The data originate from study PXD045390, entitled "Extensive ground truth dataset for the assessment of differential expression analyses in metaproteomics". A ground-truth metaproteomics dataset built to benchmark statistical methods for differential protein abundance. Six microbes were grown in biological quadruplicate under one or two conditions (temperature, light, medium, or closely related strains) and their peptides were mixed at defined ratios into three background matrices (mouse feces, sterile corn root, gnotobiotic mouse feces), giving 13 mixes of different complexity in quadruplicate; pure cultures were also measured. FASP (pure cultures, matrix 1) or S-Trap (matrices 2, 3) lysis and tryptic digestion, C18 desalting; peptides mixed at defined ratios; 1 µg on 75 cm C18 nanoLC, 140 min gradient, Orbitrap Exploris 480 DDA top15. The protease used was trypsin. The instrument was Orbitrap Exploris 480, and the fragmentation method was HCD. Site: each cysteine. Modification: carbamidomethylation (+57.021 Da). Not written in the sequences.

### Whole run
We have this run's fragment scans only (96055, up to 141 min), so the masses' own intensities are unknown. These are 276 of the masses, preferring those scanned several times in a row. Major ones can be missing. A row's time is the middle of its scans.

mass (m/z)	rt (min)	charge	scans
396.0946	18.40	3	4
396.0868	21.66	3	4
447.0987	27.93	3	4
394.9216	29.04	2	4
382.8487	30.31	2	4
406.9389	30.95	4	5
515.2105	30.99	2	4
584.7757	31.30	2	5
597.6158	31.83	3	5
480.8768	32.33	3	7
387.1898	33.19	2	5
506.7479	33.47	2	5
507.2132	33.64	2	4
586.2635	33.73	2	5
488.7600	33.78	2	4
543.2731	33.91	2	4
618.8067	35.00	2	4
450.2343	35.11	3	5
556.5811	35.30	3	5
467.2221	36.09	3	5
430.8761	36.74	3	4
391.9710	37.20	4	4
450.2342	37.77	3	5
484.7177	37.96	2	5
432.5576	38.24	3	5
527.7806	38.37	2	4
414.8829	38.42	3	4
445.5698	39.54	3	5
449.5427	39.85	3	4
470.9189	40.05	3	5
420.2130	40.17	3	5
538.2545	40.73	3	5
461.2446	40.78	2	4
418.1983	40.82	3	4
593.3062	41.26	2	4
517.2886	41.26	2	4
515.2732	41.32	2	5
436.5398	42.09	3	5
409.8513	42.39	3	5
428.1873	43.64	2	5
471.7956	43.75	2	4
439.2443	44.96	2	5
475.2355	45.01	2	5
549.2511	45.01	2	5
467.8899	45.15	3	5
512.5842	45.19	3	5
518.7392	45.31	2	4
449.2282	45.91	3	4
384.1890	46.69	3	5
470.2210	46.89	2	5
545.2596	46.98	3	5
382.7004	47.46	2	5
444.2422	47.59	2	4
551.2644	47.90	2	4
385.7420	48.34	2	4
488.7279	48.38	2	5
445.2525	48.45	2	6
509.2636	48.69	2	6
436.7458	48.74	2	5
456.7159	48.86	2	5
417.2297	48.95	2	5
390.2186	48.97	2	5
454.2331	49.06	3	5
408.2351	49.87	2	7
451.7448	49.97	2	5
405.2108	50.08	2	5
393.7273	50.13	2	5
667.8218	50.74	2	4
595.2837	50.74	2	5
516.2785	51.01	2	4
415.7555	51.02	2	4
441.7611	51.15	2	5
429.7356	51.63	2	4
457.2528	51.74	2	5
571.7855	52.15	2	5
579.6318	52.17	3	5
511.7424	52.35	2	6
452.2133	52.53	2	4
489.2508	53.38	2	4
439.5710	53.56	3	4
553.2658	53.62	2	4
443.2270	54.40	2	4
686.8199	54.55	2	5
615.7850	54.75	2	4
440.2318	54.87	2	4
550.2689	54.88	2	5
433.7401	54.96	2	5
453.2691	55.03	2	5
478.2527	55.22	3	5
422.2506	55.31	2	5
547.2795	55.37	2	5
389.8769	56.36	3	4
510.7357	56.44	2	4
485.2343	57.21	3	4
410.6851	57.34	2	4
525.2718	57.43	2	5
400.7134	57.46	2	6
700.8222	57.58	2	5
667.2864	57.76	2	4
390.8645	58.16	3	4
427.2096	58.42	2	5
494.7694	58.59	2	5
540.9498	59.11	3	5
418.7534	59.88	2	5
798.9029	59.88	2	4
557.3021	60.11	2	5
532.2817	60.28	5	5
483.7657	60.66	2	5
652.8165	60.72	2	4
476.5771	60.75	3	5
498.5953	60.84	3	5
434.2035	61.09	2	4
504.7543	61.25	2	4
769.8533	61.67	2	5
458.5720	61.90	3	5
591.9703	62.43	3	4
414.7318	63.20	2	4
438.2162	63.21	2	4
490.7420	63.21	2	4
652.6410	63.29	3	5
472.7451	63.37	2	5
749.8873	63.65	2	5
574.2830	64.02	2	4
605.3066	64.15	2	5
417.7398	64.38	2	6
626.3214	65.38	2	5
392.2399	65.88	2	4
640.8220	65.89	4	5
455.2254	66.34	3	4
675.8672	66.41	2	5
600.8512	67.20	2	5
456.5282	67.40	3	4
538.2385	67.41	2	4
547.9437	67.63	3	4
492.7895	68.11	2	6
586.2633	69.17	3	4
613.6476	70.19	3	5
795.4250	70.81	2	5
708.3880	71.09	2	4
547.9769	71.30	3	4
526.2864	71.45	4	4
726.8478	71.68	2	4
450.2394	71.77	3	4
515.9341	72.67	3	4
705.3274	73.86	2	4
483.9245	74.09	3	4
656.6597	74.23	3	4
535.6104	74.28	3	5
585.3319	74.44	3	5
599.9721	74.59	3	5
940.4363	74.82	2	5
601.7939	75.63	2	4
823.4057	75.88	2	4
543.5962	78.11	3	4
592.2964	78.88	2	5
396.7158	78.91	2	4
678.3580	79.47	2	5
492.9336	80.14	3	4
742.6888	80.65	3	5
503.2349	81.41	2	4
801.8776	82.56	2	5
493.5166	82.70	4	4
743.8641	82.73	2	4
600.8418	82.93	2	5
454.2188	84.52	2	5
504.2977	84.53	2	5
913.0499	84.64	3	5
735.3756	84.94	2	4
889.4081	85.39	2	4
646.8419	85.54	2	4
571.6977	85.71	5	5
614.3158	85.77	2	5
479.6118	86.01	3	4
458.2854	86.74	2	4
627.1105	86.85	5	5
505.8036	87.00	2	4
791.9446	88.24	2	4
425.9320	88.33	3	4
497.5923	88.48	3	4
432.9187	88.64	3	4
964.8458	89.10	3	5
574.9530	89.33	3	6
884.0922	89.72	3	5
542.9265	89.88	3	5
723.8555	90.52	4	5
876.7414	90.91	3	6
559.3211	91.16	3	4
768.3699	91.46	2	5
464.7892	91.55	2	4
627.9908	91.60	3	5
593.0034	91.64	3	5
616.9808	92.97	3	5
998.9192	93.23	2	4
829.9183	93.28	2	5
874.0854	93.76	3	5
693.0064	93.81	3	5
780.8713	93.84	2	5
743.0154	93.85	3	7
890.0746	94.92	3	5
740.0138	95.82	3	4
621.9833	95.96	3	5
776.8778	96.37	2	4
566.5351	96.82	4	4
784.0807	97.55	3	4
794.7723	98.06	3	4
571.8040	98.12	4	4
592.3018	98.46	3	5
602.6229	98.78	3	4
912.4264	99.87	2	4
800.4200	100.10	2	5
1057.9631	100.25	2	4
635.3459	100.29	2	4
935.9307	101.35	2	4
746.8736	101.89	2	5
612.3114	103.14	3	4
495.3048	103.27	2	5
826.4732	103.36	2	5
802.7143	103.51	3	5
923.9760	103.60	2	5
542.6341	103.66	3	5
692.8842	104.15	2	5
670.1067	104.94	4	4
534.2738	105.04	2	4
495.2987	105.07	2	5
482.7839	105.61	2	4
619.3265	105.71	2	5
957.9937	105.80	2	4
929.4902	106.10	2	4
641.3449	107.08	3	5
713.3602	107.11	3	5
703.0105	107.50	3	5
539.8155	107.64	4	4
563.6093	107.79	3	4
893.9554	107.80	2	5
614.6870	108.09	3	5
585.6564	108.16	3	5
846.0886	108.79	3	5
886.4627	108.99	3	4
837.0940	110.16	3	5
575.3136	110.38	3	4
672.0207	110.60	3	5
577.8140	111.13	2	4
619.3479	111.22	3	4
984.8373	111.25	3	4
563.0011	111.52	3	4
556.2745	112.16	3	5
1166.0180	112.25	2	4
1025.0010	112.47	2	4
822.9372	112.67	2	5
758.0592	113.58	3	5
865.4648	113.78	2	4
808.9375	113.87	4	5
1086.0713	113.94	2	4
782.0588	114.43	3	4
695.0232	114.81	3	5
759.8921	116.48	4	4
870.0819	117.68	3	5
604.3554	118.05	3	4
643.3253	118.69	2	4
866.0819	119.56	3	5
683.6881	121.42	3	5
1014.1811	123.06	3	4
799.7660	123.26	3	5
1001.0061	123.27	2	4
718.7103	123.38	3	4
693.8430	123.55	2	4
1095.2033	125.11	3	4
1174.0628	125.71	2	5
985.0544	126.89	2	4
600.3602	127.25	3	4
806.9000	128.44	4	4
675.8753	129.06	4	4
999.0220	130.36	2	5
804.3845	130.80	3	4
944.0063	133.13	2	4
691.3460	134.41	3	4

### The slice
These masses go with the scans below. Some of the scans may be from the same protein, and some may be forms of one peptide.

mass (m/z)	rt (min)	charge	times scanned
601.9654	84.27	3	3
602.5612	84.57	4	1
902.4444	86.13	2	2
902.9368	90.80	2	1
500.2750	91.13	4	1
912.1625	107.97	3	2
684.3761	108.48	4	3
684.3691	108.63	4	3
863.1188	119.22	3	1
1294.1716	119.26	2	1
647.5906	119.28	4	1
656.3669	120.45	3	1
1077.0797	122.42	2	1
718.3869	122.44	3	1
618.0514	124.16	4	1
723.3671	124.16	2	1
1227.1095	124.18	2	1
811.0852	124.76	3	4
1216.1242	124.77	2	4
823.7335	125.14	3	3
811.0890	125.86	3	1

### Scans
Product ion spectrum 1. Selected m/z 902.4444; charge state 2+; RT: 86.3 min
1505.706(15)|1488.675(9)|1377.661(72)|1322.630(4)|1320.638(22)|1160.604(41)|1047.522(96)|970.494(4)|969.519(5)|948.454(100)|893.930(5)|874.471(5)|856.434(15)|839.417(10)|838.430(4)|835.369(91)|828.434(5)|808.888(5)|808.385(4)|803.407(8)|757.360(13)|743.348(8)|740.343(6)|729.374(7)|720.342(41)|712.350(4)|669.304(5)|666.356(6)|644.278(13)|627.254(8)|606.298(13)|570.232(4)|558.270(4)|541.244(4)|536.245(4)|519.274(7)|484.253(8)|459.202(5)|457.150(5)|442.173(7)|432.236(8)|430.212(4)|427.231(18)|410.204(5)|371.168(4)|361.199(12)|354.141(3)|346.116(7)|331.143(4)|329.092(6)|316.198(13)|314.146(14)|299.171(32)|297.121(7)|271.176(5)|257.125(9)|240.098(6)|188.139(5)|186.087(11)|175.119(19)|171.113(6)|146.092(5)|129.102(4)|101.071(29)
Fragment annotation: imm. Q = 101.071 | b2 = 171.113 | y1 = 175.119 | GQ internal = 186.087 | QQ internal = 257.125 | a3 = 271.176 | b3 = 299.171 | GQQ internal = 314.146 | GCI internal = 331.143 | QGC internal = 346.116 | y2 = 361.199 | GQQG internal = 371.168 | b4-NH3 = 410.204 | b4 = 427.231 | GCIV internal = 430.212 | y3 = 432.236 | QGCI internal = 459.202 | b5 = 484.253 | y5 = 606.298 | b6-NH3 = 627.254 | b6 = 644.278 | y6 = 720.342 | a7 = 729.374 | b7-NH3 = 740.343 | b7 = 757.360 | y14-H2O(2+) = 808.385 | y14-H2O(2+) M+1 = 808.888 | a8 = 828.434 | y7 = 835.369 | b8-H2O = 838.430 | b8 = 856.434 | prec-NH3(2+) = 893.930 | y8 = 948.454 | b9 = 969.519 | y9 = 1047.522 | y10 = 1160.604 | y11 = 1320.638 | y12 = 1377.661 | y13 = 1505.706
Sequence: IGQQGCIVIDNSSAWR
Probability: 0.99
Source protein: Aspartate-semialdehyde dehydrogenase (asd, Q1MA42, Rhizobium johnstonii)

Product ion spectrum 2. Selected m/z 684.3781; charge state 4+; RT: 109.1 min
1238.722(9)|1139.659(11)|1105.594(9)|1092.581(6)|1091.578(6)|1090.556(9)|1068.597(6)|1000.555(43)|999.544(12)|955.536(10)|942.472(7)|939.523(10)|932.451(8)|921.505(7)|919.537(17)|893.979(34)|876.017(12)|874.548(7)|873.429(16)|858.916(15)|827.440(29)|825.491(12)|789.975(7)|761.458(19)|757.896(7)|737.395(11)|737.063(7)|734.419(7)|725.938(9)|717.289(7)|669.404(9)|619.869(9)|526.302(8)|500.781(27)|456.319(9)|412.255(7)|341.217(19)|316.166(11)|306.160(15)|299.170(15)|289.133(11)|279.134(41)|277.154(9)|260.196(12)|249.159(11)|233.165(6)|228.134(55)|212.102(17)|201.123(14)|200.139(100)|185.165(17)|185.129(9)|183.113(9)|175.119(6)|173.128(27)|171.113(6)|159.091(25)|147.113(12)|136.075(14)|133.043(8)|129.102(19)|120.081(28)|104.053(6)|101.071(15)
Fragment annotation: imm. Q = 101.071 | imm. F = 120.081 | y1-H2O = 129.102 | imm. C(cam) = 133.043 | y1 = 147.113 | VA internal = 171.113 | y3(2+) = 183.113 | IA internal = 185.129 | a2 = 200.139 | y2-NH3 = 201.123 | NP internal = 212.102 | b2 = 228.134 | IAN internal = 299.170 | b3 = 341.217 | b4 = 412.255 | b5 = 526.302 | y11(2+) = 619.869 | y12(2+) = 669.404 | y13(2+) = 725.938 | y20(3+) = 737.063 | b7 = 737.395 | y14(2+) = 789.975 | y15(2+) = 825.491 | y7 = 827.440 | y16(2+) = 876.017 | y17(2+) = 919.537 | y8 = 955.536 | y18(2+) = 999.544 | y10 = 1139.659 | y11 = 1238.722
Sequence: NIIANPNCSTAQLVVALKPLHDFAK
Probability: 0.90
Source protein: Aspartate-semialdehyde dehydrogenase (asd, Q1MA42, Rhizobium johnstonii)

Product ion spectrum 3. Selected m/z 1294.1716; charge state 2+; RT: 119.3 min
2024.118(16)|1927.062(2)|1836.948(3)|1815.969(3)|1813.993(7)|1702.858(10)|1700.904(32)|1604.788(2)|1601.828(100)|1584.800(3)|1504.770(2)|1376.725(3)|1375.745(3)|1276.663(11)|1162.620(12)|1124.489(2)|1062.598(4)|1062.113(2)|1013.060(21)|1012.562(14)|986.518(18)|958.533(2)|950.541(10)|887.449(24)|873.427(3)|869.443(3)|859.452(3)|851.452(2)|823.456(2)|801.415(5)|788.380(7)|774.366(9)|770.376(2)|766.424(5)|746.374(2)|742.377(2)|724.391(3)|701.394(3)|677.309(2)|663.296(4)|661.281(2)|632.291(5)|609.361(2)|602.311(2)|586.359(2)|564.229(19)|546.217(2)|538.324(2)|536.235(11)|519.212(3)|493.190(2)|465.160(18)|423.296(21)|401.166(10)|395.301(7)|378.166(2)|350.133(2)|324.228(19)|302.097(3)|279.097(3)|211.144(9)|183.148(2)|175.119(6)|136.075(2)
Fragment annotation: imm. Y = 136.075 | y1 = 175.119 | PL-CO internal = 183.148 | PL internal = 211.144 | b2 = 279.097 | DAD internal = 302.097 | PLI internal = 324.228 | b3 = 350.133 | DADV internal = 401.166 | VPLI internal = 423.296 | b4 = 465.160 | a5 = 536.235 | b5-H2O = 546.217 | b5 = 564.229 | b6 = 661.281 | a7 = 746.374 | y6 = 766.424 | b7 = 774.366 | y14(2+) = 801.415 | a8 = 859.452 | b8-H2O = 869.443 | b8 = 887.449 | y8 = 950.541 | b9 = 986.518 | y18(2+) = 1012.562 | y18(2+) M+1 = 1013.060 | y10 = 1162.620 | y11 = 1276.663 | y13 = 1504.770 | y14-NH3 = 1584.800 | y14 = 1601.828 | y15 = 1700.904 | y16 = 1813.993 | y17 = 1927.062 | y18 = 2024.118
Sequence: YDADVPLIVPEVNPDAISQFTKR
Probability: 0.99
Source protein: Aspartate-semialdehyde dehydrogenase (asd, Q1MA42, Rhizobium johnstonii)

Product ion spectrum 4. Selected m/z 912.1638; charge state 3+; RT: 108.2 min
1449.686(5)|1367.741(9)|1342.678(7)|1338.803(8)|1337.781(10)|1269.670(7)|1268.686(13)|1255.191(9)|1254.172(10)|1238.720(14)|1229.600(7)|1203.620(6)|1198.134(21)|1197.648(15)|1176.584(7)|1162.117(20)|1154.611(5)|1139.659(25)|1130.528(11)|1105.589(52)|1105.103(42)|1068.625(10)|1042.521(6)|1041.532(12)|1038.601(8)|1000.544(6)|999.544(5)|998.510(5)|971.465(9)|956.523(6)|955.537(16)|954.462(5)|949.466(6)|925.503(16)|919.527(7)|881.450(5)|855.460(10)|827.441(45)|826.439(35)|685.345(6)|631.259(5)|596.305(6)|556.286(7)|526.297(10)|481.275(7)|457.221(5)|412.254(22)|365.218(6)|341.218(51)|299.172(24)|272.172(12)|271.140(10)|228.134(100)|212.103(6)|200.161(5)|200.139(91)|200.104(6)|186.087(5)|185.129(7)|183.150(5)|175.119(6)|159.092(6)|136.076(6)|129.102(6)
Same neutral mass as scan 2, at another charge. The peaks in common include that scan's b4, b5, y7, y8, y10, y11, y17(2+) and y18(2+).
Fragment annotation: y1-H2O = 129.102 | IA internal = 185.129 | AN internal = 186.087 | AQ internal = 200.104 | a2 = 200.139 | NP internal = 212.103 | b2 = 228.134 | IAN internal = 299.172 | b3 = 341.218 | y3 = 365.218 | b4 = 412.254 | b5 = 526.297 | y7 = 827.441 | y17(2+) = 919.527 | y8 = 955.537 | y18(2+) = 999.544 | y9 = 1068.625 | y20(2+) = 1105.103 | y10 = 1139.659 | y21(2+) = 1162.117 | y22(2+) = 1197.648 | y11 = 1238.720 | y23(2+) = 1254.172 | y12 = 1337.781 | prec(2+) = 1367.741
Sequence: NIIANPNCSTAQLVVALKPLHDFAK
Probability: 0.99
Source protein: Aspartate-semialdehyde dehydrogenase (asd, Q1MA42, Rhizobium johnstonii)

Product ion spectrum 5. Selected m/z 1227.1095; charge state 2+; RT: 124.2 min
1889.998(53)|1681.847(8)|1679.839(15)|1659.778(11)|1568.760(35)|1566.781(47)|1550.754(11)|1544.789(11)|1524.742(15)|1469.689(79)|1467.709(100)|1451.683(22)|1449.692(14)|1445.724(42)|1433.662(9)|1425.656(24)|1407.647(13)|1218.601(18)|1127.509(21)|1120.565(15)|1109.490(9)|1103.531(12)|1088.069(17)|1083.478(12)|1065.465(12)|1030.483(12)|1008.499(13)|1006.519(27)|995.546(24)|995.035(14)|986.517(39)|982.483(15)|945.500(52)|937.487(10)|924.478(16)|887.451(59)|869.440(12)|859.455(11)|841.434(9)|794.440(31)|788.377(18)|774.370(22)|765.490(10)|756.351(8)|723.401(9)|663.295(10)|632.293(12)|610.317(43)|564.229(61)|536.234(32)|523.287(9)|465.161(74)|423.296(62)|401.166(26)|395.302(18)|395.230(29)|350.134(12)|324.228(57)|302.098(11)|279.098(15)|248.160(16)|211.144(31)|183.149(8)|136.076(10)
Compared with scan 3, the neutral mass is about 134.12 Da lighter. The peaks in common include that scan's b2, b3, b4, b5, b7, b8 and b9. Moved by the same mass, divided by the ion's charge: that scan's y14 to 1467.709 (y13 here), y15 to 1566.781 (y14 here), y18 to 1889.998 (y17 here), y18(2+) to 945.500 (y17(2+) here).
Fragment annotation: imm. Y = 136.076 | PL-CO internal = 183.149 | PL internal = 211.144 | y2 = 248.160 | b2 = 279.098 | DAD internal = 302.098 | PLI internal = 324.228 | b3 = 350.134 | y3 = 395.230 | DADV internal = 401.166 | VPLI internal = 423.296 | b4 = 465.161 | y4 = 523.287 | a5 = 536.234 | b5 = 564.229 | y5 = 610.317 | y6 = 723.401 | b7-H2O = 756.351 | b7 = 774.370 | y7 = 794.440 | a8 = 859.455 | b8-H2O = 869.440 | b8 = 887.451 | y17(2+) = 945.500 | b9 = 986.517 | y18(2+) = 995.035 | y9 = 1006.519 | y20(2+) = 1088.069 | y10-NH3 = 1103.531 | y10 = 1120.565 | prec-NH3(2+) = 1218.601 | y13-H2O = 1449.692 | y13 = 1467.709 | y14 = 1566.781 | b15 = 1659.778 | y17 = 1889.998
Sequence: YDADVPLIVPEVNPDAISQFTK, carrying a sodium ion in place of a proton (+21.982 Da) at an undetermined site
Probability: 0.90
Source protein: Aspartate-semialdehyde dehydrogenase (asd, Q1MA42, Rhizobium johnstonii)

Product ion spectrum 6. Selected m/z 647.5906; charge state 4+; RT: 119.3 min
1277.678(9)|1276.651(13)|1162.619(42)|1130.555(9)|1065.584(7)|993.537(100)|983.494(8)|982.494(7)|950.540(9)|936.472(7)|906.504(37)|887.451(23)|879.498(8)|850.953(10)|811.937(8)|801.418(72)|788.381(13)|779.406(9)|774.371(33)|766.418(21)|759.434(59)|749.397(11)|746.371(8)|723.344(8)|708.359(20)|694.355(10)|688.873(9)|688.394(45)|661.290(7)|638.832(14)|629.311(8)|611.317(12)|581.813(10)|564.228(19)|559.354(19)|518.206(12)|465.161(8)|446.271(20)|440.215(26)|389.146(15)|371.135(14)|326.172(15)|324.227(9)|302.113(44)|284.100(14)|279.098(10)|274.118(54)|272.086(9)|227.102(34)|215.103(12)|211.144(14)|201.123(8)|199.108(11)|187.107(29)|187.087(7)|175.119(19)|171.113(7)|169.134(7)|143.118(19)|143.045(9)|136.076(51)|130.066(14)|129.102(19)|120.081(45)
The same neutral mass as scan 3, at another charge and at about the same time. The peaks in common include that scan's b7, b8, y1, y6, y8, y10, y11 and y14(2+).
Fragment annotation: imm. F = 120.081 | imm. Y = 136.076 | y1 = 175.119 | b2 = 279.098 | PLI internal = 324.227 | VPE internal = 326.172 | PEVN internal = 440.215 | b4 = 465.161 | b5 = 564.228 | y10(2+) = 581.813 | y11(2+) = 638.832 | b6 = 661.290 | a7 = 746.371 | y6-NH3 = 749.397 | y6 = 766.418 | b7 = 774.371 | y14(2+) = 801.418 | y15(2+) = 850.953 | y7 = 879.498 | b8 = 887.451 | y8 = 950.540 | y10 = 1162.619 | y11 = 1276.651
Sequence: YDADVPLIVPEVNPDAISQFTKR
Probability: 0.99
Source protein: Aspartate-semialdehyde dehydrogenase (asd, Q1MA42, Rhizobium johnstonii)
Probably mixed in: DWSFAEISALR [z=2] - b2 = 302.113 | b3 = 389.146 | y4 = 446.271 | y5 = 559.354 | y6 = 688.394 | y7 = 759.434 | y8 = 906.504 | y9 = 993.537

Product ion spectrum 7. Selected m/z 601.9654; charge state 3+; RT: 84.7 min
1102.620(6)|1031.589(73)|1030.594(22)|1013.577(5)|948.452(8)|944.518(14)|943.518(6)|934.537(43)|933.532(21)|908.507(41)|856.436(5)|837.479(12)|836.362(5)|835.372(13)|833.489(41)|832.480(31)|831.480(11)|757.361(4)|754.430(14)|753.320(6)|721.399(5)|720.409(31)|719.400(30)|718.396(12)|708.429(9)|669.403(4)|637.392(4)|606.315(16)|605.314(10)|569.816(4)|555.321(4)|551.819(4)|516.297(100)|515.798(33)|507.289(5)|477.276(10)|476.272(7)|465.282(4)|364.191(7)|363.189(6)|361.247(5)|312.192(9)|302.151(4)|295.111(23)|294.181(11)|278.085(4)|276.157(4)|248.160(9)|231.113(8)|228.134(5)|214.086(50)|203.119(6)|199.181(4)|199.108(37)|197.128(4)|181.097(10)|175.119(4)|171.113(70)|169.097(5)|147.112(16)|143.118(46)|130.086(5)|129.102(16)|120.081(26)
Same neutral mass as scan 1, at another charge, but 2 min earlier. Recurring here: scan 1's b2, b7, b8, y1, y7 and y8.
Fragment annotation: a2 = 143.118 | b2 = 171.113 | y1 = 175.119 | b7 = 757.361 | y7 = 835.372 | b8 = 856.436 | y8 = 948.452
Sequence: IGQQGCIVIDNSSAWR
Probability: 0.70
Also possible: SFKADM(ox)KDFIESLEK (confidence 0.10)
Source protein: Aspartate-semialdehyde dehydrogenase (asd, Q1MA42, Rhizobium johnstonii), if the peptide is right
Probably mixed in: FM(ox)AEAYILTK [z=2] - y1 = 147.112 | y2 = 248.160 | b2 = 295.111 | y3 = 361.247 | y5 = 637.392 | y6 = 708.429 | y8 = 908.507

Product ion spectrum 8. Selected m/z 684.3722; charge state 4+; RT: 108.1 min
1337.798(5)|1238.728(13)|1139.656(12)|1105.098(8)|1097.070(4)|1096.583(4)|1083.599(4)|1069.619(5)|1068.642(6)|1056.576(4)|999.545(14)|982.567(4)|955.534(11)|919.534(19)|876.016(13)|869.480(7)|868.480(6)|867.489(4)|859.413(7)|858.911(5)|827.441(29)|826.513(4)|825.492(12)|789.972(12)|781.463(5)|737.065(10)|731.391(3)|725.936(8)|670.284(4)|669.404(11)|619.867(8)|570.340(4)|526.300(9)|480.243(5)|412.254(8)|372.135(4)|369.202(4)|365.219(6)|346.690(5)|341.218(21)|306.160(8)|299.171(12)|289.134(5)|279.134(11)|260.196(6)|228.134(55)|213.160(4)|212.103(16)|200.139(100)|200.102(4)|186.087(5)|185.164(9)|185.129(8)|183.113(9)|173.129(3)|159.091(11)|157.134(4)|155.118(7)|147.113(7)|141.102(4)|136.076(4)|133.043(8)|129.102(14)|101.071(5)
The same neutral mass as scan 4, in a different charge state and at about the same time. The peaks in common include that scan's y7, y8, y10, y11, y12, y17(2+), y18(2+) and y20(2+).
Fragment annotation: imm. Q = 101.071 | y1-H2O = 129.102 | imm. C(cam) = 133.043 | y1 = 147.113 | IA-CO internal = 157.134 | y3(2+) = 183.113 | IA internal = 185.129 | LV-CO internal = 185.164 | AN internal = 186.087 | AQ internal = 200.102 | a2 = 200.139 | NP internal = 212.103 | LV internal = 213.160 | b2 = 228.134 | IAN internal = 299.171 | b3 = 341.218 | y3 = 365.219 | PNC internal = 372.135 | b4 = 412.254 | y4 = 480.243 | b5 = 526.300 | y10(2+) = 570.340 | y11(2+) = 619.867 | y12(2+) = 669.404 | y13(2+) = 725.936 | y20(3+) = 737.065 | y14-NH3(2+) = 781.463 | y14(2+) = 789.972 | y15(2+) = 825.492 | y7 = 827.441 | y16-NH3(2+) = 867.489 | y16(2+) = 876.016 | y17(2+) = 919.534 | y8 = 955.534 | y18(2+) = 999.545 | y19(2+) = 1056.576 | y20-NH3(2+) = 1096.583 | y20(2+) = 1105.098 | y10 = 1139.656 | y11 = 1238.728 | y12 = 1337.798
Sequence: NIIANPNCSTAQLVVALKPLHDFAK
Probability: 0.99
Source protein: Aspartate-semialdehyde dehydrogenase (asd, Q1MA42, Rhizobium johnstonii)

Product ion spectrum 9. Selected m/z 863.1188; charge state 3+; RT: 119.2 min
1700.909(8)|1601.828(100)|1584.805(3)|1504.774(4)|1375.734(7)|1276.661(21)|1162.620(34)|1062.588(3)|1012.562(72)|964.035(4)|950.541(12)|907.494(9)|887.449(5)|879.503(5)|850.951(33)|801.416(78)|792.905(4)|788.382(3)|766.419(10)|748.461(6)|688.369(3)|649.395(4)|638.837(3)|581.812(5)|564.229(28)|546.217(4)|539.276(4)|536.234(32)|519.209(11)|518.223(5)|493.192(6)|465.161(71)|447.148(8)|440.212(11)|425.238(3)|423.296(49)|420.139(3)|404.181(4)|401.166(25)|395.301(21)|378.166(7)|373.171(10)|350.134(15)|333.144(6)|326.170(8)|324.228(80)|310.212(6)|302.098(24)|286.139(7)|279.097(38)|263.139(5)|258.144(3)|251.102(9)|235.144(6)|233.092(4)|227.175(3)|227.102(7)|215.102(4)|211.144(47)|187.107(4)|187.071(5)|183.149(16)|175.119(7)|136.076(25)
The same neutral mass as scan 6, in a different charge state and at about the same time. Shared peaks include that scan's y7, y8, y10, y10(2+), y11, y11(2+), y14(2+) and y15(2+).
Fragment annotation: imm. Y = 136.076 | y1 = 175.119 | PL-CO internal = 183.149 | DA internal = 187.071 | DV-CO internal = 187.107 | PL internal = 211.144 | DV internal = 215.102 | PE internal = 227.102 | LI internal = 227.175 | a2 = 251.102 | b2 = 279.097 | ADV internal = 286.139 | DAD internal = 302.098 | VPL internal = 310.212 | PLI internal = 324.228 | VPE internal = 326.170 | b3 = 350.134 | DADV internal = 401.166 | VPLI internal = 423.296 | DVPL internal = 425.238 | PEVN internal = 440.212 | b4-H2O = 447.148 | b4 = 465.161 | a5 = 536.234 | b5-H2O = 546.217 | b5 = 564.229 | y10(2+) = 581.812 | y11(2+) = 638.837 | PLIVPE internal = 649.395 | y12(2+) = 688.369 | y6 = 766.419 | y14-NH3(2+) = 792.905 | y14(2+) = 801.416 | y15(2+) = 850.951 | y7 = 879.503 | b8 = 887.449 | y16(2+) = 907.494 | y8 = 950.541 | y17(2+) = 964.035 | y18(2+) = 1012.562 | y10 = 1162.620 | y11 = 1276.661 | y12 = 1375.734 | y13 = 1504.774 | y14-NH3 = 1584.805 | y14 = 1601.828 | y15 = 1700.909
Sequence: YDADVPLIVPEVNPDAISQFTKR
Probability: 0.99
Source protein: Aspartate-semialdehyde dehydrogenase (asd, Q1MA42, Rhizobium johnstonii)

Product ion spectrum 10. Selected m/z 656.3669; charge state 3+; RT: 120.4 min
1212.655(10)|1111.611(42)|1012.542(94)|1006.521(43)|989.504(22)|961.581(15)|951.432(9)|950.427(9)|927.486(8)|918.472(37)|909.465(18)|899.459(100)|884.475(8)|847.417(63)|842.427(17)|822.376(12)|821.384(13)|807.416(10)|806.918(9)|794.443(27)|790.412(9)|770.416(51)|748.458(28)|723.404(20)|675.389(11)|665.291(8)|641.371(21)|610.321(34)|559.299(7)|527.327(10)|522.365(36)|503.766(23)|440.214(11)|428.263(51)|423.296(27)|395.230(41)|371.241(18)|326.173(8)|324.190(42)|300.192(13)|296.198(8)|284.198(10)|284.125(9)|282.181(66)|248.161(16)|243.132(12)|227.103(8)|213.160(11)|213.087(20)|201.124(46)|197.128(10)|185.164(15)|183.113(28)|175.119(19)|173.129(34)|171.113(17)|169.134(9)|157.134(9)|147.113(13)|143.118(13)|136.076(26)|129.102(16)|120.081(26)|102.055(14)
Against scan 5, the neutral mass is about 486.13 Da lighter. Recurring here: scan 5's y2, y3, y5, y6, y7 and y9.
Fragment annotation: imm. E = 102.055 | imm. F = 120.081 | y1-H2O = 129.102 | y1 = 147.113 | a2 = 169.134 | b2 = 197.128 | y2 = 248.161 | PDA internal = 284.125 | VPE internal = 326.173 | y3 = 395.230 | b4 = 423.296 | PEVN internal = 440.214 | y9(2+) = 503.766 | b5 = 522.365 | y5 = 610.321 | y6 = 723.404 | b7 = 748.458 | y7 = 794.443 | y8 = 909.465 | b9 = 961.581 | y9-NH3 = 989.504 | y9 = 1006.521
Sequence: VPLIVPEVNPDAISQFTK
Probability: 0.99
Source protein: Aspartate-semialdehyde dehydrogenase (asd, Q1MA42, Rhizobium johnstonii)

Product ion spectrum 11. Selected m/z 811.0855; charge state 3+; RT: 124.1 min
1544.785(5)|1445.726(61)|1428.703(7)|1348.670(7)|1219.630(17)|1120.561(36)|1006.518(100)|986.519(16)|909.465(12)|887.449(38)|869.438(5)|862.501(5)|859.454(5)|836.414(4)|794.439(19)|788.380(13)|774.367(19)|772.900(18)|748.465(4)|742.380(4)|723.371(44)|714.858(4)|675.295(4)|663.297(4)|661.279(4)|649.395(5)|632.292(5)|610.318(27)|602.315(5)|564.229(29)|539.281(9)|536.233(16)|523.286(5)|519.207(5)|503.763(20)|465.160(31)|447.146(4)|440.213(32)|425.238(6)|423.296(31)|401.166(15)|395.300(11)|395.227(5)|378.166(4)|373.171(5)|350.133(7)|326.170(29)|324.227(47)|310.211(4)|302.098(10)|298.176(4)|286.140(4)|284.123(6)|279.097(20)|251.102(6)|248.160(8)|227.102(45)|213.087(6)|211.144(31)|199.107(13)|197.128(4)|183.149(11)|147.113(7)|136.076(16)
Compared with scan 5, the neutral mass is about 21.97 Da lighter. Recurring here: scan 5's b9, y2, y3, y4, y5, y7, y9 and y10. Shifted by that mass: that scan's y13 to 1445.726, y14 to 1544.785.
Fragment annotation: imm. Y = 136.076 | y1 = 147.113 | PL-CO internal = 183.149 | VP internal = 197.128 | PE-CO internal = 199.107 | PL internal = 211.144 | PD internal = 213.087 | PE internal = 227.102 | y2 = 248.160 | a2 = 251.102 | b2 = 279.097 | PDA internal = 284.123 | ADV internal = 286.140 | DAD internal = 302.098 | VPL internal = 310.211 | PLI internal = 324.227 | VPE internal = 326.170 | b3 = 350.133 | y3 = 395.227 | DADV internal = 401.166 | VPLI internal = 423.296 | DVPL internal = 425.238 | PEVN internal = 440.213 | b4-H2O = 447.146 | b4 = 465.160 | y9(2+) = 503.763 | y4 = 523.286 | a5 = 536.233 | b5 = 564.229 | y5 = 610.318 | PLIVPE internal = 649.395 | b6 = 661.279 | y13-NH3(2+) = 714.858 | y13(2+) = 723.371 | y14(2+) = 772.900 | b7 = 774.367 | y7 = 794.439 | a8 = 859.454 | b8-H2O = 869.438 | b8 = 887.449 | y8 = 909.465 | b9 = 986.519 | y9 = 1006.518 | y10 = 1120.561 | y11 = 1219.630 | y12 = 1348.670 | y13-NH3 = 1428.703 | y13 = 1445.726 | y14 = 1544.785
Sequence: YDADVPLIVPEVNPDAISQFTK
Probability: 0.99
Source protein: Aspartate-semialdehyde dehydrogenase (asd, Q1MA42, Rhizobium johnstonii)

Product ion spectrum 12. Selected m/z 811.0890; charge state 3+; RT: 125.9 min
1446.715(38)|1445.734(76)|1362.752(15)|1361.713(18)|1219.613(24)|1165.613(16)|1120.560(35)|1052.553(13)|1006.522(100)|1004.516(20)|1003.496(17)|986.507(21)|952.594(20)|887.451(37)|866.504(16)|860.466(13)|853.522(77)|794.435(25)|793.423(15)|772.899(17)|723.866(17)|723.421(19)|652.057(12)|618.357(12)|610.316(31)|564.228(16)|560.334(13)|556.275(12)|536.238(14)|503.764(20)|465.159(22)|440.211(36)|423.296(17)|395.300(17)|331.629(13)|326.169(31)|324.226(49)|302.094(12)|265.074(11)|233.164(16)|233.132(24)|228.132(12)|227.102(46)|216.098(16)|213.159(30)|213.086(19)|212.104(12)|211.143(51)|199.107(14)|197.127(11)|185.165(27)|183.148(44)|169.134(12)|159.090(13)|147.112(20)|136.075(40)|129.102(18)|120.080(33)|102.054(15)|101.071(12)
The same precursor as scan 11, but 2 min later. Recurring here: scan 11's y5, y7, y9, y9(2+), y10, y11, y13 and y14(2+).
Fragment annotation: imm. Q = 101.071 | imm. E = 102.054 | imm. F = 120.080 | y1-H2O = 129.102 | imm. Y = 136.075 | y1 = 147.112 | PLI internal = 324.226 | VPE internal = 326.169 | VPLI internal = 423.296 | PEVN internal = 440.211 | b4 = 465.159 | y9(2+) = 503.764 | b5 = 564.228 | y5 = 610.316 | y14(2+) = 772.899 | y7 = 794.435 | b8 = 887.451 | b9 = 986.507 | y9 = 1006.522 | y10 = 1120.560 | y11 = 1219.613 | y13 = 1445.734
Sequence: YDADVPLIVPEVNPDAISQFTK
Probability: 0.90
Source protein: Aspartate-semialdehyde dehydrogenase (asd, Q1MA42, Rhizobium johnstonii)

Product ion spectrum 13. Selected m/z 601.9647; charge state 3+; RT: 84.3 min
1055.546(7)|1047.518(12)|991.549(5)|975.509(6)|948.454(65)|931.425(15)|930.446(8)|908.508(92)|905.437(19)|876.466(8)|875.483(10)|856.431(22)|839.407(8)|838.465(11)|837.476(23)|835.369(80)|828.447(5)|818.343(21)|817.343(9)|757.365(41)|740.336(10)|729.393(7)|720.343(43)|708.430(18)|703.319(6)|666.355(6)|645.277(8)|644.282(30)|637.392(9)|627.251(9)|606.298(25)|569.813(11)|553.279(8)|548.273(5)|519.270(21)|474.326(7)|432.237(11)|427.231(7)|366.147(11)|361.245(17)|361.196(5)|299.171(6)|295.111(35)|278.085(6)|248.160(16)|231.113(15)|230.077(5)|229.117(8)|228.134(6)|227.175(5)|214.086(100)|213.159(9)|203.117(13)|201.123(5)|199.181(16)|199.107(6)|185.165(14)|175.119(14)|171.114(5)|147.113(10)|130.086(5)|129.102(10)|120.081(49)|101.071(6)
The same neutral mass as scan 1, at another charge, but 2 min earlier. Shared peaks include that scan's y1, y2, y3, y5, y6, y7, y8 and y9.
Fragment annotation: imm. Q = 101.071 | b2 = 171.114 | y1 = 175.119 | IV-CO internal = 185.165 | ID-CO internal = 201.123 | IV internal = 213.159 | ID internal = 229.117 | DN internal = 230.077 | b3 = 299.171 | y2 = 361.196 | b4 = 427.231 | y3 = 432.237 | y4 = 519.270 | y5 = 606.298 | b6-NH3 = 627.251 | b6 = 644.282 | y6-NH3 = 703.319 | y6 = 720.343 | b7-NH3 = 740.336 | b7 = 757.365 | y7-NH3 = 818.343 | y7 = 835.369 | b8-NH3 = 839.407 | b8 = 856.431 | y8-H2O = 930.446 | y8-NH3 = 931.425 | y8 = 948.454 | y9 = 1047.518
Sequence: IGQQGCIVIDNSSAWR
Probability: 0.99
Source protein: Aspartate-semialdehyde dehydrogenase (asd, Q1MA42, Rhizobium johnstonii)
Probably mixed in: FM(ox)AEAYILTK [z=2] - y1 = 147.113 | y2 = 248.160 | b2 = 295.111 | y3 = 361.245 | b3 = 366.147 | y4 = 474.326 | y5 = 637.392 | y6 = 708.430 | y7 = 837.476 | y8 = 908.508 | y9 = 1055.546

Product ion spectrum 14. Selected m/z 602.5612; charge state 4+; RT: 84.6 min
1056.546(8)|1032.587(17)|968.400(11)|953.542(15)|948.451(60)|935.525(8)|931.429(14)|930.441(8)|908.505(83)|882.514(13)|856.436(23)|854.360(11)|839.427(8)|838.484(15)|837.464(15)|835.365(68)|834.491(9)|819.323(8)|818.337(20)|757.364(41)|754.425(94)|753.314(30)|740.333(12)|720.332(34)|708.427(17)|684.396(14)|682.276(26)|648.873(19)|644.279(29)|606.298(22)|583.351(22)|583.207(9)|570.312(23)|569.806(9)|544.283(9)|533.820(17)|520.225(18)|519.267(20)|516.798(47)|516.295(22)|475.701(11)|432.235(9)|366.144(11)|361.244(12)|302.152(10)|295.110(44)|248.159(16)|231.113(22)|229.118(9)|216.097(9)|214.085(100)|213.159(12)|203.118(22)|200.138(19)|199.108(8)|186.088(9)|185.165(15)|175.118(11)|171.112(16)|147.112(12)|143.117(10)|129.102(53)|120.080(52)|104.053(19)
Compared with scan 1, the neutral mass is about 603.34 Da heavier. The peaks in common include that scan's y1, y3, y5, y6, y7 and y8.
Fragment annotation: y1 = 175.118 | y3 = 432.235 | y4 = 519.267 | y5 = 606.298 | y6 = 720.332 | y7-NH3 = 818.337 | y7 = 835.365 | y8-H2O = 930.441 | y8-NH3 = 931.429 | y8 = 948.451
Sequence: KYSPKIGQQGCIVIDNSSAWR
Probability: 0.90
Also possible: DASHGDVATNAAMVLAKPLGTNPR at M+1 (confidence 0.05)
Source protein: Aspartate-semialdehyde dehydrogenase (asd, Q1MA42, Rhizobium johnstonii)
Probably mixed in: FM(ox)AEAYILTK [z=2] - y1 = 147.112 | y2 = 248.159 | b2 = 295.110 | y3 = 361.244 | y6 = 708.427 | y7 = 837.464 | y8 = 908.505

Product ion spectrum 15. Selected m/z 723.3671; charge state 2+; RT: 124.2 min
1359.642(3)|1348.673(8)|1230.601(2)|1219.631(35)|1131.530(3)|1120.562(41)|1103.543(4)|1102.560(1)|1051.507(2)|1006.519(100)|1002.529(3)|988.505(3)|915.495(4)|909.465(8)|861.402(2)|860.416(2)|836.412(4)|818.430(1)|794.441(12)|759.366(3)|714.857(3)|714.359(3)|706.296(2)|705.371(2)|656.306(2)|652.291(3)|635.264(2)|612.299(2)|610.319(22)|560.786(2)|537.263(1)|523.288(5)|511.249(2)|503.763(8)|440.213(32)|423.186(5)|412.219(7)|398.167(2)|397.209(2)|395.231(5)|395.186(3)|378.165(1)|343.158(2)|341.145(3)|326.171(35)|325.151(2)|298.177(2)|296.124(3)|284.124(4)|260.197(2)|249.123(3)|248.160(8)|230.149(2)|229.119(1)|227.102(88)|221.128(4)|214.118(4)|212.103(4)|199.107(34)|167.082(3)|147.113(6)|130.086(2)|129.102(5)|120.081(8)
Against scan 10, the neutral mass is about 521.36 Da lighter. Recurring here: that scan's y1, y2, y3, y5, y7, y8, y9 and y9(2+). Shifted by that mass: scan 10's b7 to 227.102 (b2 here), b9 to 440.213 (b4 here).
Fragment annotation: imm. F = 120.081 | y1-H2O = 129.102 | y1-NH3 = 130.086 | y1 = 147.113 | a2 = 199.107 | NP internal = 212.103 | VN internal = 214.118 | FT-CO internal = 221.128 | b2 = 227.102 | EV internal = 229.119 | y2-H2O = 230.149 | y2 = 248.160 | FT internal = 249.123 | PDA internal = 284.124 | a3 = 298.177 | EVN-H2O internal = 325.151 | b3 = 326.171 | EVN internal = 343.158 | y3 = 395.231 | PDAI internal = 397.209 | NPDA internal = 398.167 | a4 = 412.219 | b4-NH3 = 423.186 | b4 = 440.213 | y9(2+) = 503.763 | y4 = 523.288 | b5 = 537.263 | y10(2+) = 560.786 | y5 = 610.319 | PDAISQ internal = 612.299 | b6-NH3 = 635.264 | b6 = 652.291 | prec-H2O(2+) = 714.359 | prec-NH3(2+) = 714.857 | y7 = 794.441 | b8 = 836.412 | y8 = 909.465 | y9-H2O = 988.505 | y9 = 1006.519 | b10 = 1051.507 | y10-H2O = 1102.560 | y10-NH3 = 1103.543 | y10 = 1120.562 | y11 = 1219.631 | y12 = 1348.673
Sequence: PEVNPDAISQFTK
Probability: 0.99
Source protein: Aspartate-semialdehyde dehydrogenase (asd, Q1MA42, Rhizobium johnstonii)

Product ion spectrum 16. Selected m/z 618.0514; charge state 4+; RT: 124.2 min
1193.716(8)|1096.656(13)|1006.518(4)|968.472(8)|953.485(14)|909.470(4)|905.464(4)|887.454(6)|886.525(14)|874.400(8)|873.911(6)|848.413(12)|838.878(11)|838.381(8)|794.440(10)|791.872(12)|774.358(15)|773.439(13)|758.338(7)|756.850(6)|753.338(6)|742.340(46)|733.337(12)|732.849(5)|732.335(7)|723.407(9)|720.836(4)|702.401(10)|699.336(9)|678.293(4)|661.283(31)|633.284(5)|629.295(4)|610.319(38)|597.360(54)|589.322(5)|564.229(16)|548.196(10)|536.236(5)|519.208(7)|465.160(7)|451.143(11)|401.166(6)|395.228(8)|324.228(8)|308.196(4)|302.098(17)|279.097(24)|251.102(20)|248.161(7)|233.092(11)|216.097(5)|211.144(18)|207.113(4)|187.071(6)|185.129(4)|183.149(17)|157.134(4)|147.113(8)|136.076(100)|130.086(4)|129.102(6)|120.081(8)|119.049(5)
Compared with scan 12, this peptide measures about 37.93 Da heavier. Shared peaks include that scan's b4, b5, b8, y1, y5, y7 and y9. Moved by the same mass, divided by the ion's charge: that scan's y14(2+) to 791.872.
Fragment annotation: imm. F = 120.081 | y1-H2O = 129.102 | y1-NH3 = 130.086 | imm. Y = 136.076 | y1 = 147.113 | AI-CO internal = 157.134 | PL-CO internal = 183.149 | AI internal = 185.129 | DA internal = 187.071 | PL internal = 211.144 | SQ internal = 216.097 | y2 = 248.161 | a2 = 251.102 | b2 = 279.097 | DAD internal = 302.098 | PLI internal = 324.228 | y3 = 395.228 | DADV internal = 401.166 | b4 = 465.160 | a5 = 536.236 | b5 = 564.229 | y5 = 610.319 | a6 = 633.284 | b6 = 661.283 | y6 = 723.407 | y13-H2O(2+) = 733.337 | y13(2+) = 742.340 | y14(2+) = 791.872 | y7 = 794.440 | y15(2+) = 848.413 | b8 = 887.454 | y8 = 909.470 | y17(2+) = 953.485 | y9 = 1006.518
Sequence: YDADVPLIVPEVNPDAISQFTK with a calcium ion in place of two protons (+37.947 Da) (unlocalised)
Probability: 0.90
Source protein: Aspartate-semialdehyde dehydrogenase (asd, Q1MA42, Rhizobium johnstonii)

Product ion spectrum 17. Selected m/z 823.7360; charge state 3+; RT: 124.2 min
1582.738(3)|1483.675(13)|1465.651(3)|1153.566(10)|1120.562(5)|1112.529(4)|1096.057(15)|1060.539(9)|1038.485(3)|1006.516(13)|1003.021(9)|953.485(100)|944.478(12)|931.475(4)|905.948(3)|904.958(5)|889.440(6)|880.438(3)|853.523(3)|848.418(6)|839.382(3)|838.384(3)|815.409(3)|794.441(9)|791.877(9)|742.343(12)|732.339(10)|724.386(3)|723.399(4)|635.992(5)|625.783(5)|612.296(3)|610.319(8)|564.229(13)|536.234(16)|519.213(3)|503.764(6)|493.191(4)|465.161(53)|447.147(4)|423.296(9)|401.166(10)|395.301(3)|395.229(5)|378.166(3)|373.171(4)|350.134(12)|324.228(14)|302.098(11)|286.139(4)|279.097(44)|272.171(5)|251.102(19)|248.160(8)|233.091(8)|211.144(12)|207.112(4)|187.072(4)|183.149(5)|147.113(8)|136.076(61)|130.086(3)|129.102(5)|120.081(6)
Against scan 12, the neutral mass is about 37.94 Da heavier. Recurring here: that scan's b4, b5, y1, y5, y7, y9, y9(2+) and y10. Moved by the same mass, divided by the ion's charge: that scan's y13 to 1483.675, y14(2+) to 791.877.
Fragment annotation: imm. F = 120.081 | y1-H2O = 129.102 | y1-NH3 = 130.086 | imm. Y = 136.076 | y1 = 147.113 | PL-CO internal = 183.149 | DA internal = 187.072 | PL internal = 211.144 | y2 = 248.160 | a2 = 251.102 | b2 = 279.097 | ADV internal = 286.139 | DAD internal = 302.098 | PLI internal = 324.228 | b3 = 350.134 | y3 = 395.229 | DADV internal = 401.166 | VPLI internal = 423.296 | b4-H2O = 447.147 | b4 = 465.161 | y9(2+) = 503.764 | a5 = 536.234 | b5 = 564.229 | y5 = 610.319 | PDAISQ internal = 612.296 | y6 = 723.399 | y13(2+) = 742.343 | y14(2+) = 791.877 | y7 = 794.441 | y15(2+) = 848.418 | y16(2+) = 904.958 | y17-H2O(2+) = 944.478 | y17(2+) = 953.485 | y18(2+) = 1003.021 | y9 = 1006.516 | y19(2+) = 1060.539 | y20(2+) = 1096.057 | y10 = 1120.562 | y21(2+) = 1153.566 | y13 = 1483.675 | y14 = 1582.738
Sequence: YDADVPLIVPEVNPDAISQFTK, carrying a potassium ion in place of a proton (+37.956 Da) at an undetermined site
Probability: 0.90
Source protein: Aspartate-semialdehyde dehydrogenase (asd, Q1MA42, Rhizobium johnstonii)

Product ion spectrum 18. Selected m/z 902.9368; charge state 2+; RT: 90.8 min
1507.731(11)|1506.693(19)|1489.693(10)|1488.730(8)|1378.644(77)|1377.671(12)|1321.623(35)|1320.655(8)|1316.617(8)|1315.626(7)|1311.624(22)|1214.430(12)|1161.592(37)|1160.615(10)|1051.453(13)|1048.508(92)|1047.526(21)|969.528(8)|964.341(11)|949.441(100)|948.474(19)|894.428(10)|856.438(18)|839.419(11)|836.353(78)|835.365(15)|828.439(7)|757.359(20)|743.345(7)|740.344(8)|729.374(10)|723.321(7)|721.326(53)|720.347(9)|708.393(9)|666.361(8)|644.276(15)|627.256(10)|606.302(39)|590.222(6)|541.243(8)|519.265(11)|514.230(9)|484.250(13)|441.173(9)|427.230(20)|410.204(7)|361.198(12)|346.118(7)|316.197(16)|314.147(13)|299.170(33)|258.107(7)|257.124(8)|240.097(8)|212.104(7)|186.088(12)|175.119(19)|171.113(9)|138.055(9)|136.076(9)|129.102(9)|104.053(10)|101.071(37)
Compared with scan 1, this peptide measures about 0.98 Da heavier. Recurring here: that scan's b5, b6, b7, b8, b9, y1, y2 and y5. Shifted by that mass: scan 1's y6 to 721.326, y7 to 836.353, y8 to 949.441, y9 to 1048.508, y10 to 1161.592.
Fragment annotation: imm. Q = 101.071 | b2 = 171.113 | y1 = 175.119 | GQ internal = 186.088 | QQ internal = 257.124 | b3 = 299.170 | GQQ internal = 314.147 | QGC internal = 346.118 | y2 = 361.198 | b4-NH3 = 410.204 | b4 = 427.230 | b5 = 484.250 | y4 = 519.265 | y5 = 606.302 | b6-NH3 = 627.256 | b6 = 644.276 | y6 = 721.326 | a7 = 729.374 | b7-NH3 = 740.344 | b7 = 757.359 | a8 = 828.439 | y7 = 836.353 | b8-NH3 = 839.419 | b8 = 856.438 | prec-NH3(2+) = 894.428 | y8 = 949.441 | b9 = 969.528 | y9 = 1048.508 | y10 = 1161.592 | y11 = 1321.623 | y12 = 1378.644 | y13-NH3 = 1489.693 | y13 = 1506.693
Sequence: IGQQGCIVIDN(deam)SSAWR
Probability: 0.99
Source protein: Aspartate-semialdehyde dehydrogenase (asd, Q1MA42, Rhizobium johnstonii)

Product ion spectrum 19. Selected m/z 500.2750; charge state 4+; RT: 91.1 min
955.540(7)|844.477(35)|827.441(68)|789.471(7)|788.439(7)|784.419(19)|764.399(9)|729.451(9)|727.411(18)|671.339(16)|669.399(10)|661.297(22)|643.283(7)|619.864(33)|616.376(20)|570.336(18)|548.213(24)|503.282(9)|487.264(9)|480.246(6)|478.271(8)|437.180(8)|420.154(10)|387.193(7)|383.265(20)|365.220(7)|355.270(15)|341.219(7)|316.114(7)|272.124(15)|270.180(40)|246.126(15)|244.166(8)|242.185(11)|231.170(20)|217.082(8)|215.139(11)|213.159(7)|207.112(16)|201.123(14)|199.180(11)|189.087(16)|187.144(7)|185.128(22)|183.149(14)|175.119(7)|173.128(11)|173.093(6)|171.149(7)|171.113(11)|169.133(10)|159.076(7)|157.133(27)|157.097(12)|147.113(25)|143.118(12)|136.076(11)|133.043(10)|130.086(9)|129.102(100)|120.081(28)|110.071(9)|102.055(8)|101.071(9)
Against scan 8, the neutral mass is about 736.39 Da lighter. Shared peaks include scan 8's y1, y3, y4, y7, y8, y10(2+), y11(2+) and y12(2+).
Fragment annotation: imm. Q = 101.071 | imm. H = 110.071 | imm. F = 120.081 | y1-H2O = 129.102 | y1-NH3 = 130.086 | a1 = 133.043 | y1 = 147.113 | y2-NH3 = 201.123 | VVA internal = 270.180 | QLV internal = 341.219 | y3 = 365.220 | LVVA internal = 383.265 | b4 = 420.154 | y8(2+) = 478.271 | y4 = 480.246 | b5 = 548.213 | y10(2+) = 570.336 | y11(2+) = 619.864 | b6-H2O = 643.283 | b6 = 661.297 | y12(2+) = 669.399 | y7 = 827.441 | y8 = 955.540
Sequence: CSTAQLVVALKPLHDFAK
Probability: 0.99
Source protein: Aspartate-semialdehyde dehydrogenase (asd, Q1MA42, Rhizobium johnstonii)

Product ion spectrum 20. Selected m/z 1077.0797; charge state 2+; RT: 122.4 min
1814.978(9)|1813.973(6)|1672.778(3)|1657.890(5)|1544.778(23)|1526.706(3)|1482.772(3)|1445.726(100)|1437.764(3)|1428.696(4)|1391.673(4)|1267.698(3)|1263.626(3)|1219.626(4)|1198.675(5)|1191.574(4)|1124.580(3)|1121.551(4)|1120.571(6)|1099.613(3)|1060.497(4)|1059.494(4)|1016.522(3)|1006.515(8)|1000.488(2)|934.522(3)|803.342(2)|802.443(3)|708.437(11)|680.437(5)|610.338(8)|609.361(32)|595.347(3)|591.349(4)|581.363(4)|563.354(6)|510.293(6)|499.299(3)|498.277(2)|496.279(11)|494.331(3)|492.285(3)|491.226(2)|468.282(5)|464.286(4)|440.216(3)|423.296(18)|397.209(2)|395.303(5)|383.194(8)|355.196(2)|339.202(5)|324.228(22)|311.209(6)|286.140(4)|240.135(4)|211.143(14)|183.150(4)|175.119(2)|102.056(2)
Relative to scan 10, the neutral mass is about 186.07 Da heavier. The peaks in common include scan 10's y9. Moved by the same mass: that scan's b2 to 383.194 (b4 here), b4 to 609.361 (b6 here), b5 to 708.437 (b7 here), b7 to 934.522 (b9 here).
Fragment annotation: imm. E = 102.056 | PL-CO internal = 183.150 | PL internal = 211.143 | b3 = 286.140 | PLI internal = 324.228 | a4 = 355.196 | b4 = 383.194 | PDAI internal = 397.209 | VPLI internal = 423.296 | PEVN internal = 440.216 | a5 = 468.282 | b5 = 496.279 | a6 = 581.363 | b6-H2O = 591.349 | b6 = 609.361 | a7 = 680.437 | b7 = 708.437 | b9 = 934.522 | y9 = 1006.515 | y10 = 1120.571 | y11 = 1219.626 | y13-NH3 = 1428.696 | y13 = 1445.726 | y14 = 1544.778 | y15 = 1657.890
Sequence: ADVPLIVPEVNPDAISQFTK
Probability: 0.90
Source protein: Aspartate-semialdehyde dehydrogenase (asd, Q1MA42, Rhizobium johnstonii)

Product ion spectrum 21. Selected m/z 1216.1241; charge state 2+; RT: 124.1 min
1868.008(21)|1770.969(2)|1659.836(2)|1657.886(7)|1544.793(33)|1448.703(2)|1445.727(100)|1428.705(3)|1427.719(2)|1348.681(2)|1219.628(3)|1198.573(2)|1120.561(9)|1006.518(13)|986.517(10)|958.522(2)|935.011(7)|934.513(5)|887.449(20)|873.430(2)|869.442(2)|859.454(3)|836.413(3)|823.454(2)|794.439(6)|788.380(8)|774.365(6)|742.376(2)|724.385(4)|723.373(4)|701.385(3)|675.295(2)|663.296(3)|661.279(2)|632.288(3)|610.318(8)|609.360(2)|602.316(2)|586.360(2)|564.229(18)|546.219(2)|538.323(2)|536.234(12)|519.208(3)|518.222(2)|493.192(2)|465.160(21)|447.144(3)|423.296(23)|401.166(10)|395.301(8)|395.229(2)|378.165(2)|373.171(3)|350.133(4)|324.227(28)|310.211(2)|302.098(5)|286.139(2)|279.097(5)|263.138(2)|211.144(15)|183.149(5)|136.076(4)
The same neutral mass as scan 11, in a different charge state and at about the same time. Recurring here: scan 11's y7, y9, y10, y11, y12, y13, y13(2+) and y14.
Fragment annotation: imm. Y = 136.076 | PL-CO internal = 183.149 | PL internal = 211.144 | b2 = 279.097 | ADV internal = 286.139 | DAD internal = 302.098 | VPL internal = 310.211 | PLI internal = 324.227 | b3 = 350.133 | y3 = 395.229 | DADV internal = 401.166 | VPLI internal = 423.296 | b4 = 465.160 | a5 = 536.234 | b5-H2O = 546.219 | b5 = 564.229 | y5 = 610.318 | b6 = 661.279 | y13(2+) = 723.373 | b7 = 774.365 | y7 = 794.439 | a8 = 859.454 | b8-H2O = 869.442 | b8 = 887.449 | y17(2+) = 934.513 | y17(2+) M+1 = 935.011 | a9 = 958.522 | b9 = 986.517 | y9 = 1006.518 | y10 = 1120.561 | y11 = 1219.628 | y12 = 1348.681 | y13-H2O = 1427.719 | y13-NH3 = 1428.705 | y13 = 1445.727 | y14 = 1544.793 | y15 = 1657.886 | y16 = 1770.969 | y17 = 1868.008
Sequence: YDADVPLIVPEVNPDAISQFTK
Probability: 0.99
Source protein: Aspartate-semialdehyde dehydrogenase (asd, Q1MA42, Rhizobium johnstonii)

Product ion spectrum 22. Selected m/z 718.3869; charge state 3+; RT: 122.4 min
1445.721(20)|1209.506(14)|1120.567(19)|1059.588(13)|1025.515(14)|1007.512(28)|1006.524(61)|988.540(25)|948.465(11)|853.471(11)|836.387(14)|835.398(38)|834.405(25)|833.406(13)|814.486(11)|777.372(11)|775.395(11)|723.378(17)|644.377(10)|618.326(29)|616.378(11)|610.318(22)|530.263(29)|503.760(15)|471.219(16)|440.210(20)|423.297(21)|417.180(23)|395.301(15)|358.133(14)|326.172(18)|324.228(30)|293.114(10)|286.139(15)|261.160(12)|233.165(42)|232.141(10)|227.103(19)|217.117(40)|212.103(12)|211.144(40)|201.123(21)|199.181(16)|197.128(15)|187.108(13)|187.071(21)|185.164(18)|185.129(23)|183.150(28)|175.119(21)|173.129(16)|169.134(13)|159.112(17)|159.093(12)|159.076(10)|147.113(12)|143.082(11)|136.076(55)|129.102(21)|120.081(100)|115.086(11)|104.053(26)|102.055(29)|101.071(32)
The same neutral mass as scan 20, at another charge and at about the same time. Shared peaks include scan 20's b3, y9, y10 and y13.
Fragment annotation: imm. Q = 101.071 | imm. E = 102.055 | imm. F = 120.081 | y1-H2O = 129.102 | y1 = 147.113 | a2 = 159.076 | b2 = 187.071 | b3 = 286.139 | PLI internal = 324.228 | VPE internal = 326.172 | VPLI internal = 423.297 | y9(2+) = 503.760 | y5 = 610.318 | y13(2+) = 723.378 | y9 = 1006.524 | y10 = 1120.567 | y13 = 1445.721
Sequence: ADVPLIVPEVNPDAISQFTK
Probability: 0.85
Source protein: Aspartate-semialdehyde dehydrogenase (asd, Q1MA42, Rhizobium johnstonii)

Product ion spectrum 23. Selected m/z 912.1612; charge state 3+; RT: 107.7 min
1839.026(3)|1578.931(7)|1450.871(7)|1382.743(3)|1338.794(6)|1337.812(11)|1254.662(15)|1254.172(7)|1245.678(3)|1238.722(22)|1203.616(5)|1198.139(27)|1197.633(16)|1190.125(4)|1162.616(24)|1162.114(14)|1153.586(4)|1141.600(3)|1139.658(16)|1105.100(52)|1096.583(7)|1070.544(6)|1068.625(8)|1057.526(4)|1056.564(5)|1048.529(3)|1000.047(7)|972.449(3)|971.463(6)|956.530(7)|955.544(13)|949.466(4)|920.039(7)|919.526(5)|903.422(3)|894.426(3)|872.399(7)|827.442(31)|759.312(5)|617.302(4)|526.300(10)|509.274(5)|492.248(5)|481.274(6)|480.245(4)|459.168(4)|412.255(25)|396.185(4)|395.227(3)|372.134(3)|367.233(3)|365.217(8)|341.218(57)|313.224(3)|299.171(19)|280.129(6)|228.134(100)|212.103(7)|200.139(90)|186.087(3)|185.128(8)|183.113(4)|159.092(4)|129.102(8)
The same neutral mass as scan 8, in a different charge state and at about the same time. The peaks in common include scan 8's y4, y7, y8, y10, y11, y17(2+), y19(2+) and y20(2+).
Fragment annotation: y1-H2O = 129.102 | y3(2+) = 183.113 | IA internal = 185.128 | AN internal = 186.087 | a2 = 200.139 | NP internal = 212.103 | b2 = 228.134 | IAN internal = 299.171 | a3 = 313.224 | b3 = 341.218 | y3 = 365.217 | PNC internal = 372.134 | b4-NH3 = 395.227 | b4 = 412.255 | PNCS internal = 459.168 | y4 = 480.245 | b5-NH3 = 509.274 | b5 = 526.300 | y5 = 617.302 | y7 = 827.442 | y17(2+) = 919.526 | y8 = 955.544 | y19(2+) = 1056.564 | y9 = 1068.625 | y20-NH3(2+) = 1096.583 | y20(2+) = 1105.100 | y10 = 1139.658 | y21-NH3(2+) = 1153.586 | y21(2+) = 1162.114 | y21(2+) M+1 = 1162.616 | y22(2+) = 1197.633 | y22(2+) M+1 = 1198.139 | y11 = 1238.722 | y23-NH3(2+) = 1245.678 | y23(2+) = 1254.172 | y13 = 1450.871 | y14 = 1578.931
Sequence: NIIANPNCSTAQLVVALKPLHDFAK
Probability: 0.99
Source protein: Aspartate-semialdehyde dehydrogenase (asd, Q1MA42, Rhizobium johnstonii)

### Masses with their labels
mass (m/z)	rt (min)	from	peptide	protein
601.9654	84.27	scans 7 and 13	IGQQGCIVIDNSSAWR	asd
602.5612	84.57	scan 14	KYSPKIGQQGCIVIDNSSAWR	asd
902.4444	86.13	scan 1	IGQQGCIVIDNSSAWR	asd
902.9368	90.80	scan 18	IGQQGCIVIDN(deam)SSAWR	asd
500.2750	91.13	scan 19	CSTAQLVVALKPLHDFAK	asd
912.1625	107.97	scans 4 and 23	NIIANPNCSTAQLVVALKPLHDFAK	asd
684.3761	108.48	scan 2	NIIANPNCSTAQLVVALKPLHDFAK	asd
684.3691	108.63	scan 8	NIIANPNCSTAQLVVALKPLHDFAK	asd
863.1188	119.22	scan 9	YDADVPLIVPEVNPDAISQFTKR	asd
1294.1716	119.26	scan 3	YDADVPLIVPEVNPDAISQFTKR	asd
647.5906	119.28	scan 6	YDADVPLIVPEVNPDAISQFTKR	asd
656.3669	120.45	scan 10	VPLIVPEVNPDAISQFTK	asd
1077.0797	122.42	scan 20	ADVPLIVPEVNPDAISQFTK	asd
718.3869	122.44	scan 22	ADVPLIVPEVNPDAISQFTK	asd
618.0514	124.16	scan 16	YDADVPLIVPEVNPDAISQFTK, carrying a calcium ion in place of two protons (+37.947 Da) at an undetermined site	asd
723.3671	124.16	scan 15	PEVNPDAISQFTK	asd
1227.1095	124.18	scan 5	YDADVPLIVPEVNPDAISQFTK with a sodium ion in place of a proton (+21.982 Da) (unlocalised)	asd
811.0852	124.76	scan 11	YDADVPLIVPEVNPDAISQFTK	asd
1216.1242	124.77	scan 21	YDADVPLIVPEVNPDAISQFTK	asd
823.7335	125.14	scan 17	YDADVPLIVPEVNPDAISQFTK plus a potassium ion in place of a proton (+37.956 Da), site not determined	asd
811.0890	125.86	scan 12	YDADVPLIVPEVNPDAISQFTK	asd

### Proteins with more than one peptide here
- Scans 1, 2, 3, 4, 5, 6, 8, 9, 10, 11, 12, 13, 14, 15, 16, 17, 18, 19, 20, 21, 22 and 23: 9 peptides of Aspartate-semialdehyde dehydrogenase (asd, Q1MA42, Rhizobium johnstonii). These scans cover residues 79-147 of its 344 residues. Scan 7 may belong here too.